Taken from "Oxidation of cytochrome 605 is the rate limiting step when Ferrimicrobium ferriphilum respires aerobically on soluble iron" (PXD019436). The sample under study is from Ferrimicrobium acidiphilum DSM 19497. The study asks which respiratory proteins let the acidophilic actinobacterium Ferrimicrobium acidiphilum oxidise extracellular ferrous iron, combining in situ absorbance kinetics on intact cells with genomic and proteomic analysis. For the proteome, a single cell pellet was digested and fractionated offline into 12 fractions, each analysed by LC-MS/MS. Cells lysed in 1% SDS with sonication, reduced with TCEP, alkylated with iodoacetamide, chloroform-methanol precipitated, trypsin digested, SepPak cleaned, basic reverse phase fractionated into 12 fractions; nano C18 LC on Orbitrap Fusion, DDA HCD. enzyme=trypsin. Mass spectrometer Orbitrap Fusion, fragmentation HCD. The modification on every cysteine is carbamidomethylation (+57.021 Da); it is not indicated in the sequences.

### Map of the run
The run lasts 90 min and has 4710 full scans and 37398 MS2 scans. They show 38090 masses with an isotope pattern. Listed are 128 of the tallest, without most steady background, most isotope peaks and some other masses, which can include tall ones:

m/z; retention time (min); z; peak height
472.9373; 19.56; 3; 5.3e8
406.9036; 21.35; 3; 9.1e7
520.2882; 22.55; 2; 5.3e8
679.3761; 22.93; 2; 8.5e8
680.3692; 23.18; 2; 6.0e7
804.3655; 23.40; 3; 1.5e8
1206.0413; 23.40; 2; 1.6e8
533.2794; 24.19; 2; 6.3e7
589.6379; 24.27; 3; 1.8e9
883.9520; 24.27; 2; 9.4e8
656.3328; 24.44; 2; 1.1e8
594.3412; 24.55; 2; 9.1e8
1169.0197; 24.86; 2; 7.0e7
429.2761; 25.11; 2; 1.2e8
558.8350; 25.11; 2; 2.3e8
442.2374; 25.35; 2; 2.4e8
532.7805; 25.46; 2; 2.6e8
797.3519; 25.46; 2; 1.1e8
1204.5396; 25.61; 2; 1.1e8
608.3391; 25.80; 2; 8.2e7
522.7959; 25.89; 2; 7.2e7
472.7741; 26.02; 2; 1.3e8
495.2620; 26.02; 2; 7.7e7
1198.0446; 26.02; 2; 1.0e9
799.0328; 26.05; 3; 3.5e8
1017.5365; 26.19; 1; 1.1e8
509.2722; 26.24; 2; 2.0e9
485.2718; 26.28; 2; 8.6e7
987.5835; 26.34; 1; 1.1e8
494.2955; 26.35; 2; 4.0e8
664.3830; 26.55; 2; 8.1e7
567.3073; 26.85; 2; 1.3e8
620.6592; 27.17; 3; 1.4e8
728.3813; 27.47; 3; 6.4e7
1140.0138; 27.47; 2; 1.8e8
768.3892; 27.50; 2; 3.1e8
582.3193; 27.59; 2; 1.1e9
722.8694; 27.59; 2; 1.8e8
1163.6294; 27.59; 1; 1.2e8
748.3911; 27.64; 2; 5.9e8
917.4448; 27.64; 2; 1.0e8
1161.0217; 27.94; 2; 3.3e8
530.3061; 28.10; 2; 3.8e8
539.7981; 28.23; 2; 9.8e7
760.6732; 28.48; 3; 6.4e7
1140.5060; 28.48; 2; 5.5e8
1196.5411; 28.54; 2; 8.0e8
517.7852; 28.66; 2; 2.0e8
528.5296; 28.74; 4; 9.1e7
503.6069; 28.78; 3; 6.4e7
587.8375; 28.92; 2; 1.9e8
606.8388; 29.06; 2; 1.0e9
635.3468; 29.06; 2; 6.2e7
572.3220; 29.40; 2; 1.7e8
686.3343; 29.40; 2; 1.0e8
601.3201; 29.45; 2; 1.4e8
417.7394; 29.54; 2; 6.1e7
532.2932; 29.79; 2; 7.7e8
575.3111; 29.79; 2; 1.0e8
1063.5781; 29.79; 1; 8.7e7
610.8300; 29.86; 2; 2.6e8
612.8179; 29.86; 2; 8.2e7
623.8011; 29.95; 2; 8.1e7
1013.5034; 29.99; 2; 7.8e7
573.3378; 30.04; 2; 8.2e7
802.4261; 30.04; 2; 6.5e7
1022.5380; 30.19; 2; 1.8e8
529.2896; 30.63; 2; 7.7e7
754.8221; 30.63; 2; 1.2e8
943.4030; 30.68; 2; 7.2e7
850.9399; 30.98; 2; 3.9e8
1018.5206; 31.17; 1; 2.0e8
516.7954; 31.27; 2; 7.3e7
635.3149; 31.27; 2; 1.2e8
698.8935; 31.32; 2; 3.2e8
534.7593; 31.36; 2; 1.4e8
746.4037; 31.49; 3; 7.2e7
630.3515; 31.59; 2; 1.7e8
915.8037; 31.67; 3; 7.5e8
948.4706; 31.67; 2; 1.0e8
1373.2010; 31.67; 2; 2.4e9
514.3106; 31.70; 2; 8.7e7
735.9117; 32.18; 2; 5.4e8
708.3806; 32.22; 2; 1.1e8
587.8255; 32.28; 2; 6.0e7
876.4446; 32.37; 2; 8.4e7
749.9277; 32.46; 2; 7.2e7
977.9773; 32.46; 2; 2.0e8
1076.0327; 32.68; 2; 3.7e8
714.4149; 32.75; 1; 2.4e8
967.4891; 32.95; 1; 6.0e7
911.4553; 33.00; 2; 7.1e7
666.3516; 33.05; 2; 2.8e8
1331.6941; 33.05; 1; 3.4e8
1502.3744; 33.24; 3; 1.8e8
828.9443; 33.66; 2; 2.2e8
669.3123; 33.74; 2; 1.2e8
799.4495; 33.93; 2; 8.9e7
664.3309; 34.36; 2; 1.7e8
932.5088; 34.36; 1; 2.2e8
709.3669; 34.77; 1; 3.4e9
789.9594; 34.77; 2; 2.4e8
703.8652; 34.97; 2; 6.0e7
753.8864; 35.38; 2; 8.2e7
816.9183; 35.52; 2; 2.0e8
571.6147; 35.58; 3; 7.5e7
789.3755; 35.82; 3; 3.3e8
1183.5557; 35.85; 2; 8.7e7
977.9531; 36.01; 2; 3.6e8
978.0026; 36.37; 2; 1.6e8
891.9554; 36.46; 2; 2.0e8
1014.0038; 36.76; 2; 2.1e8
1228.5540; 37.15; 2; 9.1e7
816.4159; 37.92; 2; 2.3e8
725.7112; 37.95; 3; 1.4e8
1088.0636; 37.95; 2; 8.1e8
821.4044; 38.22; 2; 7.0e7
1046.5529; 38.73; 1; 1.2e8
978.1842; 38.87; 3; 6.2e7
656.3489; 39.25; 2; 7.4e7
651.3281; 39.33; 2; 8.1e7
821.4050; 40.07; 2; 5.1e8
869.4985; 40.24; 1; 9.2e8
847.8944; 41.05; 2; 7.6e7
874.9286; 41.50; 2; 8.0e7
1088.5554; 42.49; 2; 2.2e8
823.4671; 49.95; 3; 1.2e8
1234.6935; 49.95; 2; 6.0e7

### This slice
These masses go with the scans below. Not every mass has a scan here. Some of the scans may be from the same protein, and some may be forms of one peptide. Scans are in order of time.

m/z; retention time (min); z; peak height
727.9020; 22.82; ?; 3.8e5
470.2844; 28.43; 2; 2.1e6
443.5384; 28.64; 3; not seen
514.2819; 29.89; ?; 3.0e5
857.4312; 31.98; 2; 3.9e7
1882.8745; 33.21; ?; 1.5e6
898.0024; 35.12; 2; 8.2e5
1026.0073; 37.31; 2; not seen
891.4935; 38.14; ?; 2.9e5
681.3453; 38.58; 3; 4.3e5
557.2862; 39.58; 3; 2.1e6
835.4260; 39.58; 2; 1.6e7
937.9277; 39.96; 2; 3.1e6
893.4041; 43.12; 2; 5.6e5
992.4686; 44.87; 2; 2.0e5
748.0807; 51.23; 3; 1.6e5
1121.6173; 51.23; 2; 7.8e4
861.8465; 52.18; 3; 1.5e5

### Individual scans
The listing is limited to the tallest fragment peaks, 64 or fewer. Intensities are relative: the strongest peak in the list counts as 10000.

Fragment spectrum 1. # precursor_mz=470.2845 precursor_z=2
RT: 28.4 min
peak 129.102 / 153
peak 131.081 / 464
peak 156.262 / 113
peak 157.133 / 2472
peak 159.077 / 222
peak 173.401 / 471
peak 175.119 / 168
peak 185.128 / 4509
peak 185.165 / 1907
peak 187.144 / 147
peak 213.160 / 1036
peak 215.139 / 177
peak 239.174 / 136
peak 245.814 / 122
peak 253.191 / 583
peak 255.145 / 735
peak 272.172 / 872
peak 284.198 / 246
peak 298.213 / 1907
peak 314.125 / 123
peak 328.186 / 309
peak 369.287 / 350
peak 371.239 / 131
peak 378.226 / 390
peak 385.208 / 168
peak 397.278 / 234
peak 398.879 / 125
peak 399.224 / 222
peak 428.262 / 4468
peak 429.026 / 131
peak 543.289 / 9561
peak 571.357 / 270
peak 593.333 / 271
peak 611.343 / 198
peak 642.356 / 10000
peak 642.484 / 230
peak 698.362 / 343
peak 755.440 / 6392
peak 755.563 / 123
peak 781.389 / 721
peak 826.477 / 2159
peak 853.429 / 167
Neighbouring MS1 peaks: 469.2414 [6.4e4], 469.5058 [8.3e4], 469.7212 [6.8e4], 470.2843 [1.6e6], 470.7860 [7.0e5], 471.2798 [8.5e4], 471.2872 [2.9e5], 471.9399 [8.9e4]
Peptide: LAIVDGVPR (99%)
Protein: DNA topoisomerase (ATP-hydrolyzing) (gyrA, A0A0D8FTI6)
Fragment annotation:
y1+: 175.119
y2+: 272.172
y3+: 371.239
y4+: 428.262
y5+: 543.289
y6+: 642.356
y7+: 755.440
y7++: 378.226
y8+: 826.477
b2+: 185.128
b3+: 298.213
b4+: 397.278
y2-NH3+: 255.145
a2+: 157.133
a4+: 369.287
int. IV-CO: 185.165
int. IV: 213.160
int. AIV: 284.198
int. IVD: 328.186
int. IVDG: 385.208
int. AIVD: 399.224

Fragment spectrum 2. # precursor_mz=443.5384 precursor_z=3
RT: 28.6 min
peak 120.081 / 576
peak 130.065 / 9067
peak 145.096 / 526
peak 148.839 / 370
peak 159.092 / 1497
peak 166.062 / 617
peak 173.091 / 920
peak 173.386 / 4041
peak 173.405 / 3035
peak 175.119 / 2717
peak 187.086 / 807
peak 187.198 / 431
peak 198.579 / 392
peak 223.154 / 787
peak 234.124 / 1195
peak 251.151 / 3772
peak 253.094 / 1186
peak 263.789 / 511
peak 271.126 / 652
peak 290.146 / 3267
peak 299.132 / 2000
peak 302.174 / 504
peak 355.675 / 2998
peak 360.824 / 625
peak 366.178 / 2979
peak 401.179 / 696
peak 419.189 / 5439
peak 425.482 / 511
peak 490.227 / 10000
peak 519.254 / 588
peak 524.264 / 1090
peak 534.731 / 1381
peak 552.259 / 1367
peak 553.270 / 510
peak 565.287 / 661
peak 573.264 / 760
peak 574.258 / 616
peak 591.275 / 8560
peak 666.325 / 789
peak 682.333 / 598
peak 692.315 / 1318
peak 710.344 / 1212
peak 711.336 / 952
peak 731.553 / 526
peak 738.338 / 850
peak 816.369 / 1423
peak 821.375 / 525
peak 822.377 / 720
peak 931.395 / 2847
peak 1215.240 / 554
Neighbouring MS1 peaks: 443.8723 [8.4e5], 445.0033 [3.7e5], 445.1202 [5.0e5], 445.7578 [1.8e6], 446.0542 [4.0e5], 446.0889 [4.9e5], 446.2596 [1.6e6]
Peptide: LHDWWTAEDR (99%)
Protein: Neutral endopeptidase (pepO, A0A0D8FS07)
Fragment annotation:
y1+: 175.119
y2+: 290.146
y3+: 419.189
y4+: 490.227
y5+: 591.275
b2+: 251.151
b3+: 366.178
b4+: 552.259
b5+: 738.338
y3-H2O+: 401.179
y5-H2O+: 573.264
b6-H2O+: 821.375
a2+: 223.154
a4+: 524.264
a5+: 710.344
int. TA-CO: 145.096
int. TA: 173.091
int. HD: 253.094
imm. W: 159.092

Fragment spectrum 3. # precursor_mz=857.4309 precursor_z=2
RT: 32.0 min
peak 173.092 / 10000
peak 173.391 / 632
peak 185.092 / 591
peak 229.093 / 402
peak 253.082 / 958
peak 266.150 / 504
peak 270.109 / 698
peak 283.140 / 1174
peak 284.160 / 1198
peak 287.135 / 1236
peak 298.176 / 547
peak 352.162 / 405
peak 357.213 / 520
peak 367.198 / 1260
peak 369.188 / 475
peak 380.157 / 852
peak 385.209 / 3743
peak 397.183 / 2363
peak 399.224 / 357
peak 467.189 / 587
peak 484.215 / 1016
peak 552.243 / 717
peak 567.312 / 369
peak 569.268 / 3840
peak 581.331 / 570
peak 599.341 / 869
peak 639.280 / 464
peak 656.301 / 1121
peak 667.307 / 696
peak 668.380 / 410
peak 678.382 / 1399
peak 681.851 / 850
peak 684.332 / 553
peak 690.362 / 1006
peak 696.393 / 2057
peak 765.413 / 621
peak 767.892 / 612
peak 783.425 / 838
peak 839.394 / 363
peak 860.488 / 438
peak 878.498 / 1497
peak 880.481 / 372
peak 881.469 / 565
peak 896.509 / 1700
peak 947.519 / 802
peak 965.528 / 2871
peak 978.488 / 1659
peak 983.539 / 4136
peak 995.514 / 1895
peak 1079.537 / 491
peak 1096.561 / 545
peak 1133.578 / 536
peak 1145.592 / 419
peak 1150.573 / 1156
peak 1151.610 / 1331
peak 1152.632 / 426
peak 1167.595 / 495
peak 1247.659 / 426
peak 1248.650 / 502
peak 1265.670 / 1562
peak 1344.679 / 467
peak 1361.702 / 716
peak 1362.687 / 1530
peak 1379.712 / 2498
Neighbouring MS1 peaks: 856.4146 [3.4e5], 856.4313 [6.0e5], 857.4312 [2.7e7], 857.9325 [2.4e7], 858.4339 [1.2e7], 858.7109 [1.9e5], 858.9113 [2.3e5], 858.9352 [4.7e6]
Peptide: VGIDPVPYMSWHRR via the M+1 peak (30%)
Protein: Uncharacterized protein (FEAC_14150, A0A0D8FV12), if the peptide is right
Fragment annotation:
b4+: 385.209
b6+: 581.331
b7+: 678.382
b4-H2O+: 367.198
a4+: 357.213

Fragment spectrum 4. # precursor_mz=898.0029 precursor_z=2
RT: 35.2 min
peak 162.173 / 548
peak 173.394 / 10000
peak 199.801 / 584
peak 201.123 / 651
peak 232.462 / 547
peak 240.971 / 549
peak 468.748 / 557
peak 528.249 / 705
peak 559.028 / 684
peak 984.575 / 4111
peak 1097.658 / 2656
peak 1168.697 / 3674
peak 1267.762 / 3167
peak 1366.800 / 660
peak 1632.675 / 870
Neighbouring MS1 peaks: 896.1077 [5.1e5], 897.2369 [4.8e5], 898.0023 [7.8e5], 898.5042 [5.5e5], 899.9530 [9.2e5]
Peptide: AANGDVVAISPIIAGEAVK (60%)
Protein: 2-phospho-L-lactate transferase (cofD, A0A0D8FXU7), if the peptide is right
Fragment annotation:
y10+: 984.575
y11+: 1097.658
y12+: 1168.697
y13+: 1267.762
int. IS: 201.123

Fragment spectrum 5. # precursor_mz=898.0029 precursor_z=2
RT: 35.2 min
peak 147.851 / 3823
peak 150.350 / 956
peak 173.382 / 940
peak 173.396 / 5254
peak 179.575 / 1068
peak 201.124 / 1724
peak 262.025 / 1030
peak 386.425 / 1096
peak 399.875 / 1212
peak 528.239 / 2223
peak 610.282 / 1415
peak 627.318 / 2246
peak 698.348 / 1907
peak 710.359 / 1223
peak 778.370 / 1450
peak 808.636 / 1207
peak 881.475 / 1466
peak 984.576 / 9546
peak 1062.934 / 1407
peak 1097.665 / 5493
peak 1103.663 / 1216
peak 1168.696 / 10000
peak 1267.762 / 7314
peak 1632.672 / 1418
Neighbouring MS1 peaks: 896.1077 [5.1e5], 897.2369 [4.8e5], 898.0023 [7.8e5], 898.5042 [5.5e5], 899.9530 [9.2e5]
Peptide: AANGDVVAISPIIAGEAVK (60%)
Protein: 2-phospho-L-lactate transferase (cofD, A0A0D8FXU7), if the peptide is right
Fragment annotation:
y10+: 984.576
y11+: 1097.665
y12+: 1168.696
y13+: 1267.762
b6+: 528.239
b7+: 627.318
b8+: 698.348
b7-NH3+: 610.282
int. IS: 201.124

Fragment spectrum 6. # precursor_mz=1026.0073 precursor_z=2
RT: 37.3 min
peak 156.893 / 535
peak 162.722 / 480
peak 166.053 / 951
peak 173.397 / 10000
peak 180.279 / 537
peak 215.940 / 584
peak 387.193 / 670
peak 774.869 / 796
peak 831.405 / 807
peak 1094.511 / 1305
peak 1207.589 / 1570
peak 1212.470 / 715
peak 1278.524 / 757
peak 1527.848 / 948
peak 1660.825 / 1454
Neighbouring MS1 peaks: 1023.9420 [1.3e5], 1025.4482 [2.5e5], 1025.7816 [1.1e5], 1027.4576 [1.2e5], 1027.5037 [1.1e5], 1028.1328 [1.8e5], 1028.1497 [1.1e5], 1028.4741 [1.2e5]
Peptide: SGVFPADAVLYSQEVTPDR (60%)
Protein: Uncharacterized protein (FEAC_14150, A0A0D8FV12), if the peptide is right
Fragment annotation:
y3+: 387.193
y9+: 1094.511
y15+: 1660.825
b12+: 1207.589

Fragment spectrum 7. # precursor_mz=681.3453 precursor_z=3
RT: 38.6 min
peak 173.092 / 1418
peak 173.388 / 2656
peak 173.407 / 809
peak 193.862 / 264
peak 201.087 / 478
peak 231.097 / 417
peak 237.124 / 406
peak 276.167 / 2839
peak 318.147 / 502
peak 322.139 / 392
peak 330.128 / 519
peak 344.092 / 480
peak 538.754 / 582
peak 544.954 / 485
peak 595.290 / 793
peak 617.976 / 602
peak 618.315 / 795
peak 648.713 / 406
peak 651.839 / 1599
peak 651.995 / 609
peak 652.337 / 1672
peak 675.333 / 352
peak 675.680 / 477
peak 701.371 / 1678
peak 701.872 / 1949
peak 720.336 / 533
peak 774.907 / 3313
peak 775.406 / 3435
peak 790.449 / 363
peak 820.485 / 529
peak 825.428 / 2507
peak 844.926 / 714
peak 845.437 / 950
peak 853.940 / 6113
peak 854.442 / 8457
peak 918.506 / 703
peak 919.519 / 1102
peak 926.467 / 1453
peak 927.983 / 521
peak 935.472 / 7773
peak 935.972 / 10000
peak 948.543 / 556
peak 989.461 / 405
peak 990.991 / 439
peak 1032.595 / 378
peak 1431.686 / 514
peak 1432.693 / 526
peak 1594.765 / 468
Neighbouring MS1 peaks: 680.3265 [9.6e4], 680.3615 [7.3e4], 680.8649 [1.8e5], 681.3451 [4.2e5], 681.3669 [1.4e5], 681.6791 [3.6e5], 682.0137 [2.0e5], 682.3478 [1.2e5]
Peptide: ATYGTFVILAEEAERN(deam)TR (98%)
Protein: Neutral endopeptidase (pepO, A0A0D8FS07)
Fragment annotation:
y2+: 276.167
y9++: 538.754
y10++: 595.290
y11++: 651.839
y12++: 701.371
y13++: 774.907
y14++: 825.428
y15++: 853.940
y16++: 935.472
b2+: 173.092
y15-H2O++: 844.926
y15-NH3++: 845.437
y16-H2O++: 926.467
b3-H2O+: 318.147
prec-H2O+++: 675.333
prec-NH3+++: 675.680
int. AE: 201.087
int. TYG: 322.139
int. AEE: 330.128
y11++ isotope: 652.337
y12++ isotope: 701.872
y13++ isotope: 775.406
y15++ isotope: 854.442
y16++ isotope: 935.972

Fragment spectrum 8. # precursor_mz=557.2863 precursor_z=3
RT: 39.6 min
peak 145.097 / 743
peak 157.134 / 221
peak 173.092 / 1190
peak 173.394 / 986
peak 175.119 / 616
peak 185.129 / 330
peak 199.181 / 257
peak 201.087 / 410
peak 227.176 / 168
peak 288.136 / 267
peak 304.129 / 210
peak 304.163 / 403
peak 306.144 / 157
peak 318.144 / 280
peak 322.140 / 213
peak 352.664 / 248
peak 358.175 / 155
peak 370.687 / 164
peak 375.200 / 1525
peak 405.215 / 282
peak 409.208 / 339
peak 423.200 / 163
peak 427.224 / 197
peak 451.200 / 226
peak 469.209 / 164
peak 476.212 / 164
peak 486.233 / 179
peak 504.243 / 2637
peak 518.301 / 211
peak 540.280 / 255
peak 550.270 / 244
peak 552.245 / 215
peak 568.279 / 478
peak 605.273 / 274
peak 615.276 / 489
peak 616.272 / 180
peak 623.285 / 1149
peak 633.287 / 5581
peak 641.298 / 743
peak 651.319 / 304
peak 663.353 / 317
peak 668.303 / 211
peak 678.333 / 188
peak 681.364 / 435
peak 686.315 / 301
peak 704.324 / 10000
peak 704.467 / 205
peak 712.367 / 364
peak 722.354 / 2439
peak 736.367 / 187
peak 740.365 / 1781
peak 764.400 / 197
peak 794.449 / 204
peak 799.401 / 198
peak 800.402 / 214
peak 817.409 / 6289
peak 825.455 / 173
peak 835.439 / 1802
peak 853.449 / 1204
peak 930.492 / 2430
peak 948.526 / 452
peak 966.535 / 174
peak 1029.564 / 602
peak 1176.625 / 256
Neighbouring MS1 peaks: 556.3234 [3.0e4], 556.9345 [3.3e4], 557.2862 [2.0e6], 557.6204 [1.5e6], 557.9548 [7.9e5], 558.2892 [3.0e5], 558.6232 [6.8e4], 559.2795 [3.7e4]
Against scan 7, this peptide measures about 372.18 Da lighter. Recurring here: that scan's b2+. Shifted by that mass, divided by the ion's charge: scan 7's y9++ to 352.664 (y6++ here), y10++ to 409.208 (y7++ here).
Peptide: ATYGTFVILAEEAER (99%)
Protein: Neutral endopeptidase (pepO, A0A0D8FS07)
Fragment annotation:
y1+: 175.119
y2+: 304.163
y3+: 375.200
y4+: 504.243
y5+: 633.287
y6+: 704.324
y6++: 352.664
y7+: 817.409
y7++: 409.208
y8+: 930.492
y9+: 1029.564
y10+: 1176.625
b2+: 173.092
b6+: 641.298
b7+: 740.365
b8+: 853.449
b9+: 966.535
y3-NH3+: 358.175
y4-H2O+: 486.233
y5-H2O+: 615.276
y6-H2O+: 686.315
y7-H2O+: 799.401
b3-H2O+: 318.144
b5-H2O+: 476.212
b6-H2O+: 623.285
b7-H2O+: 722.354
b8-H2O+: 835.439
b9-H2O+: 948.526
a2+: 145.097
a7+: 712.367
a8+: 825.455
int. LA-CO: 157.134
int. LA: 185.129
int. IL-CO: 199.181
int. AE: 201.087
int. IL: 227.176
int. GTF-H2O: 288.136
int. TYG-H2O: 304.129
int. GTF: 306.144
int. TYG: 322.140
int. GTFV: 405.215
int. YGTF: 469.209

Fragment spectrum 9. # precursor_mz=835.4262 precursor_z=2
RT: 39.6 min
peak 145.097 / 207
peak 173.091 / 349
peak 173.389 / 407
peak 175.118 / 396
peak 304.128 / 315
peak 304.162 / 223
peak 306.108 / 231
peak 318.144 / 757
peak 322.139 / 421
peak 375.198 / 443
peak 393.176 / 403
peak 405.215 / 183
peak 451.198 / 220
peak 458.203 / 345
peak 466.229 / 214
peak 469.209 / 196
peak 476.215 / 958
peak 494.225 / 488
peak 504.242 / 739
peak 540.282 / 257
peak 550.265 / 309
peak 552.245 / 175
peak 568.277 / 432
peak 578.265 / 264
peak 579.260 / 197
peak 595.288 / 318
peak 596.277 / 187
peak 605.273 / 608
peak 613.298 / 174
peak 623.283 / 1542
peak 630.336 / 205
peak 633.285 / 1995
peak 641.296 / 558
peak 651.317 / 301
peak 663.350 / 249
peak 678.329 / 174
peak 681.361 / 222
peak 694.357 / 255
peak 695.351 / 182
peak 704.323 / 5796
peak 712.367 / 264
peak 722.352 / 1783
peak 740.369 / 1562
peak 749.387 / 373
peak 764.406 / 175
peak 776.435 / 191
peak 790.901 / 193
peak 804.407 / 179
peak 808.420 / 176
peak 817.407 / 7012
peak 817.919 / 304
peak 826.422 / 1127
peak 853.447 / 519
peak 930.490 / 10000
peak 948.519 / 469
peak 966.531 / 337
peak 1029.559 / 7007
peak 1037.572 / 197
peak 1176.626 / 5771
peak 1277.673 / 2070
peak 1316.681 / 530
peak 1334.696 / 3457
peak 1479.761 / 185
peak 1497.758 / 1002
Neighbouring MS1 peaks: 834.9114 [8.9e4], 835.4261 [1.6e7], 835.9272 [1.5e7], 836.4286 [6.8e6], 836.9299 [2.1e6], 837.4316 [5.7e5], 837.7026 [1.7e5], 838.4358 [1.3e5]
Same neutral mass as scan 8, at another charge and at about the same time. Recurring here: scan 8's y3+, y4+, y5+, y6+, y7+, y8+, y9+ and y10+.
Peptide: ATYGTFVILAEEAER (99%)
Protein: Neutral endopeptidase (pepO, A0A0D8FS07)
Fragment annotation:
y1+: 175.118
y2+: 304.162
y3+: 375.198
y4+: 504.242
y5+: 633.285
y6+: 704.323
y7+: 817.407
y8+: 930.490
y9+: 1029.559
y10+: 1176.626
y11+: 1277.673
y12+: 1334.696
y13+: 1497.758
y13++: 749.387
b2+: 173.091
b4+: 393.176
b5+: 494.225
b6+: 641.296
b7+: 740.369
b8+: 853.447
b9+: 966.531
b10+: 1037.572
y11-H2O++: 630.336
y12-H2O+: 1316.681
y13-H2O+: 1479.761
y14-H2O++: 790.901
b3-H2O+: 318.144
b5-H2O+: 476.215
b6-H2O+: 623.283
b7-H2O+: 722.352
b9-H2O+: 948.519
a2+: 145.097
a5+: 466.229
a6+: 613.298
a7+: 712.367
prec-H2O++: 826.422
int. TYG-H2O: 304.128
int. TYG: 322.139
int. GTFV: 405.215
int. YGTF: 469.209

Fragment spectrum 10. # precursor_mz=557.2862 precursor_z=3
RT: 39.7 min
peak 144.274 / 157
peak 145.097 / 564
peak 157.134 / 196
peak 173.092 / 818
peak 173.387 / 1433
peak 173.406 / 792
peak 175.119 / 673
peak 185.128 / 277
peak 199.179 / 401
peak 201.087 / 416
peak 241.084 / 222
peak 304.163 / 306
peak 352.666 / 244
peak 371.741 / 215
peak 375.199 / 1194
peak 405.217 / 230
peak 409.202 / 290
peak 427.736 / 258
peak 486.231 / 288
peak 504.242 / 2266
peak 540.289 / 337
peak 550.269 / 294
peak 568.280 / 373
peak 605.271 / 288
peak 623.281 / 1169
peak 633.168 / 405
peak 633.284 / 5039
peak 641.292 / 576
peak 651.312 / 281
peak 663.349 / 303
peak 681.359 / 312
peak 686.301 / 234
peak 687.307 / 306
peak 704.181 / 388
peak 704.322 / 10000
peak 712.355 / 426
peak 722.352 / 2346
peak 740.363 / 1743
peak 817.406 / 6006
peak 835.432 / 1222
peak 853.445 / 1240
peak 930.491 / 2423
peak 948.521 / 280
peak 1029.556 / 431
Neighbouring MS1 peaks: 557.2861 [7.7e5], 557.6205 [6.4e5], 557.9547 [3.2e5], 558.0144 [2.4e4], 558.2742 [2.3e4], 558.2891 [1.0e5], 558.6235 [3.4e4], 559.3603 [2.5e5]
The same precursor as scan 8 and at about the same time. Shared peaks include that scan's y4+, y5+, y6+, y6++, y7+, y7++, y8+ and y9+.
Peptide: ATYGTFVILAEEAER (99%)
Protein: Neutral endopeptidase (pepO, A0A0D8FS07)
Fragment annotation:
y1+: 175.119
y2+: 304.163
y3+: 375.199
y4+: 504.242
y5+: 633.284
y6+: 704.322
y6++: 352.666
y7+: 817.406
y7++: 409.202
y8+: 930.491
y9+: 1029.556
b2+: 173.092
b6+: 641.292
b7+: 740.363
b8+: 853.445
y4-H2O+: 486.231
b6-H2O+: 623.281
b7-H2O+: 722.352
b8-H2O+: 835.432
b9-H2O+: 948.521
a2+: 145.097
int. LA-CO: 157.134
int. LA: 185.128
int. AE: 201.087

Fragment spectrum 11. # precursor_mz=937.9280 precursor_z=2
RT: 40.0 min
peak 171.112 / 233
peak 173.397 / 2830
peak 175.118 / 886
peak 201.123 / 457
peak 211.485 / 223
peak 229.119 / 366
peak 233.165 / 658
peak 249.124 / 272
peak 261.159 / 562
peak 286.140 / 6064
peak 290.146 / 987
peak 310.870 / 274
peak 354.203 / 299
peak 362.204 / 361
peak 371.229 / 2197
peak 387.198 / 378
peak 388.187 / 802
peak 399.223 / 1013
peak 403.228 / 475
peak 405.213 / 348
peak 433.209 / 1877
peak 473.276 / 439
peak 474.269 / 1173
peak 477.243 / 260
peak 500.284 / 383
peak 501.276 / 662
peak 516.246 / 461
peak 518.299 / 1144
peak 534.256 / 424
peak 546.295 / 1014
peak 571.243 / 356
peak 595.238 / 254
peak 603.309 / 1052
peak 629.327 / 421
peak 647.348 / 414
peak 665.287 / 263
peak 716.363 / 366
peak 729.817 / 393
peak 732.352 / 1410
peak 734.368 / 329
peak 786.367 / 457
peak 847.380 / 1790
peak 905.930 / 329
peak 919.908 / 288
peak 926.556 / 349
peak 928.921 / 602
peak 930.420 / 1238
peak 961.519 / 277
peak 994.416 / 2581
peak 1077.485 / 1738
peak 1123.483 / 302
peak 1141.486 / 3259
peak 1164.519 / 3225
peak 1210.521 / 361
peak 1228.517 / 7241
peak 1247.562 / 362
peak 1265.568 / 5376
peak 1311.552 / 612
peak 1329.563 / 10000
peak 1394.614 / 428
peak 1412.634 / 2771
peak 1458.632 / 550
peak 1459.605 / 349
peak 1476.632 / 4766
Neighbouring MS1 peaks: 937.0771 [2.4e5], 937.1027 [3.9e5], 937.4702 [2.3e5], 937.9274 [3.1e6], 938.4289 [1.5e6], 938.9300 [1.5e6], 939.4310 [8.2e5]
Peptide: LGDLFTSFM(ox)DEEAIDR (99%)
Protein: Neutral endopeptidase (pepO, A0A0D8FS07)
Fragment annotation:
y1+: 175.118
y2+: 290.146
y3+: 403.228
y4+: 474.269
y5+: 603.309
y6+: 732.352
y7+: 847.380
y8+: 994.416
y9+: 1141.486
y9++: 571.243
y10+: 1228.517
y11+: 1329.563
y11++: 665.287
y12+: 1476.632
b2+: 171.112
b3+: 286.140
b4+: 399.223
b5+: 546.295
b6+: 647.348
b7+: 734.368
y8-CH4SO+: 930.420
y9-CH4SO+: 1077.485
y9-H2O+: 1123.483
y10-CH4SO+: 1164.519
y11-CH4SO+: 1265.568
y11-H2O+: 1311.552
y12-CH4SO+: 1412.634
y12-H2O+: 1458.632
y12-NH3+: 1459.605
y12-H2O++: 729.817
b6-H2O+: 629.327
b7-H2O+: 716.363
a4+: 371.229
a5+: 518.299
prec-CH4SO++: 905.930
prec-H2O++: 928.921
int. DL-CO: 201.123
int. DL: 229.119
int. LF-CO: 233.165
int. FT: 249.124
int. LF: 261.159
int. GDLF: 433.209

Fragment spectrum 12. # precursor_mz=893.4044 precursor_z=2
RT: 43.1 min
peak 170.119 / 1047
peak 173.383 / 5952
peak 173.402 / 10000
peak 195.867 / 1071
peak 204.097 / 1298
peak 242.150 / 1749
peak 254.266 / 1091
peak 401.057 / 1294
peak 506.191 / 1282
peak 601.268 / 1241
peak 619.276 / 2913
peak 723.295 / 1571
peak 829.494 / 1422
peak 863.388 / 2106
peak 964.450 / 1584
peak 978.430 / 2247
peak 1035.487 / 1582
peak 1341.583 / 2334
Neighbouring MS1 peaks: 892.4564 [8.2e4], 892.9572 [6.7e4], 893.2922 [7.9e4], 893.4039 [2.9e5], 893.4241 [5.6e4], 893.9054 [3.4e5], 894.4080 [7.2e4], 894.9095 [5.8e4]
Peptide: EALM(ox)ASPFDFSELQAN (90%)
Protein: DNA topoisomerase (ATP-hydrolyzing) (gyrA, A0A0D8FTI6)
Fragment annotation:
y2+: 204.097
b6+: 619.276
b8+: 863.388
b9+: 978.430
b12+: 1341.583
b6-H2O+: 601.268
int. PFDFSE: 723.295

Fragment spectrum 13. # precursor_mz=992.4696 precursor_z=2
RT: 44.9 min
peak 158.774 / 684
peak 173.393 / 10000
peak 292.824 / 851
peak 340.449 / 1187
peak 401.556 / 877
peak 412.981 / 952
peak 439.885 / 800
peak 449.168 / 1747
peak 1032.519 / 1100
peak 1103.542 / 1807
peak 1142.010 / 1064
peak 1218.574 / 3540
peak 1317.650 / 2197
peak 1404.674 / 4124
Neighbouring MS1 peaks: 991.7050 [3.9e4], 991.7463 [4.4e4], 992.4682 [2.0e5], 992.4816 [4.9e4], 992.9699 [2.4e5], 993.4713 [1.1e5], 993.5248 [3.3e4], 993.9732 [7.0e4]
Peptide: DYSTLSVDASN(deam)LWENIR (60%) / DYSTLSVDASNLWEN(deam)IR (25%)
The doubt is over which residue is modified.
Protein: Neutral endopeptidase (pepO, A0A0D8FS07)
Fragment annotation, taking the likeliest candidate:
y8+: 1032.519
y9+: 1103.542
y10+: 1218.574
y11+: 1317.650
y12+: 1404.674
b4-H2O+: 449.168

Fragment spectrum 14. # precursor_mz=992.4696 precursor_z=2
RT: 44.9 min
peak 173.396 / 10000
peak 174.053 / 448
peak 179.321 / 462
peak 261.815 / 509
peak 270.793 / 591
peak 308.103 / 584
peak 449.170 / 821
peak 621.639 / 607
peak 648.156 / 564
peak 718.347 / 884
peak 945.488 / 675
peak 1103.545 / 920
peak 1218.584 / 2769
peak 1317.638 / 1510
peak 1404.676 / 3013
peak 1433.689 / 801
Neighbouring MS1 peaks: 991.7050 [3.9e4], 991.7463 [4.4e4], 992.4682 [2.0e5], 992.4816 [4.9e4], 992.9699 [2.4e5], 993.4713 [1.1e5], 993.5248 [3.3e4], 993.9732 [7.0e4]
Peptide: DYSTLSVDASNLWEN(deam)IR (70%) / DYSTLSVDASN(deam)LWENIR (10%)
The doubt is over which residue is modified.
Protein: Neutral endopeptidase (pepO, A0A0D8FS07), if the peptide is right
Fragment annotation, taking the likeliest candidate:
y5+: 718.347
y7+: 945.488
y9+: 1103.545
y10+: 1218.584
y11+: 1317.638
y12+: 1404.676
b4-H2O+: 449.170

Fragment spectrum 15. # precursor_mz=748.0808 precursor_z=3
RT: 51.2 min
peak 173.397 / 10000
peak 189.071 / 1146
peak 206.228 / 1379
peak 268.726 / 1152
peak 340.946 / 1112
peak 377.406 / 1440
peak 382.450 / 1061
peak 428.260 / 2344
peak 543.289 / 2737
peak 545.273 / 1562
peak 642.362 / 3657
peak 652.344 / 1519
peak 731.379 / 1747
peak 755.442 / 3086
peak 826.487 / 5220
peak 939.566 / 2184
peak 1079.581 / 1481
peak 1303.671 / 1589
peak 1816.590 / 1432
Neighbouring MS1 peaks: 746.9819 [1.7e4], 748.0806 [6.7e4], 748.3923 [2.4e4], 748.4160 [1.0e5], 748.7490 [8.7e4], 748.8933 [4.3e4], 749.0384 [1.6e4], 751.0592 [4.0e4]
Relative to scan 1, this peptide measures about 1302.67 Da heavier. The peaks in common include scan 1's y4+, y5+, y6+, y7+ and y8+.
Peptide: LTPLQSSFAINMLAIVDGVPR (90%)
Protein: DNA topoisomerase (ATP-hydrolyzing) (gyrA, A0A0D8FTI6)
Fragment annotation:
y4+: 428.260
y5+: 543.289
y6+: 642.362
y7+: 755.442
y8+: 826.487
y9+: 939.566
b12+: 1303.671

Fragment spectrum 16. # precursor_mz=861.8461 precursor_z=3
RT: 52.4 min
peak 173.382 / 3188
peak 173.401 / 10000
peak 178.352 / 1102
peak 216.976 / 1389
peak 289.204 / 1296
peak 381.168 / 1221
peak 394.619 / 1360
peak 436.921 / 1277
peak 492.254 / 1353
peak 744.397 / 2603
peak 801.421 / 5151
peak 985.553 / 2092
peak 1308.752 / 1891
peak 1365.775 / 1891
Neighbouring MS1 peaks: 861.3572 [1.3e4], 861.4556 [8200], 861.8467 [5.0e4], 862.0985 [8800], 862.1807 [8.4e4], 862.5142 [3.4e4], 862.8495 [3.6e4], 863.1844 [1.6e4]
Peptide: IVIAPSNPILSIGPILALGGVGDQLR (60%)
Protein: 2-phospho-L-lactate transferase (cofD, A0A0D8FXU7), if the peptide is right
Fragment annotation:
y7+: 744.397
y8+: 801.421
y10+: 985.553
y13+: 1308.752
y14+: 1365.775

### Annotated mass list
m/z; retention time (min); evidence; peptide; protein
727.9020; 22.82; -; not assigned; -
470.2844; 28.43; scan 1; LAIVDGVPR; gyrA
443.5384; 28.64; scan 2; LHDWWTAEDR; pepO
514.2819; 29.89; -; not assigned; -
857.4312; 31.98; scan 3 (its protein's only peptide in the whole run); VGIDPVPYMSWHRR via the M+1 peak (only a guess); Uncharacterized protein (A0A0D8FV12), if the peptide is right (rests on one peptide)
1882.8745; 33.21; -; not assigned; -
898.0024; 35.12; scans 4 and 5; AANGDVVAISPIIAGEAVK (uncertain); cofD, if the peptide is right
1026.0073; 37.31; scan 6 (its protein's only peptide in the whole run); SGVFPADAVLYSQEVTPDR (uncertain); Uncharacterized protein (A0A0D8FV12), if the peptide is right (rests on one peptide)
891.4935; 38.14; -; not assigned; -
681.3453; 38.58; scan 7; ATYGTFVILAEEAERN(deam)TR; pepO
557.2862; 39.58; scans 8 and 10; ATYGTFVILAEEAER; pepO
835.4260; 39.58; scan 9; ATYGTFVILAEEAER; pepO
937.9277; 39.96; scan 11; LGDLFTSFM(ox)DEEAIDR; pepO
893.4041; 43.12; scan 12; EALM(ox)ASPFDFSELQAN; gyrA
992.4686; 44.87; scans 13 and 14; DYSTLSVDASNLWEN(deam)IR (uncertain); pepO, if the peptide is right
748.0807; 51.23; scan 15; LTPLQSSFAINMLAIVDGVPR; gyrA
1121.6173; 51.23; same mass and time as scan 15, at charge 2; LTPLQSSFAINMLAIVDGVPR; gyrA
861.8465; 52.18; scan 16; IVIAPSNPILSIGPILALGGVGDQLR (uncertain); cofD, if the peptide is right

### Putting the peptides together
- Scans 1, 12 and 15: 3 peptides of DNA topoisomerase (ATP-hydrolyzing) (gyrA, A0A0D8FTI6). These scans cover residues 327-347 and 412-427 of its 820 residues.
- Scans 2, 7, 8, 9, 10, 11 and 13: 5 peptides of Neutral endopeptidase (pepO, A0A0D8FS07). These scans cover residues 41-58, 76-91, 402-418 and 509-518 of its 655 residues. Scan 14 may belong here too.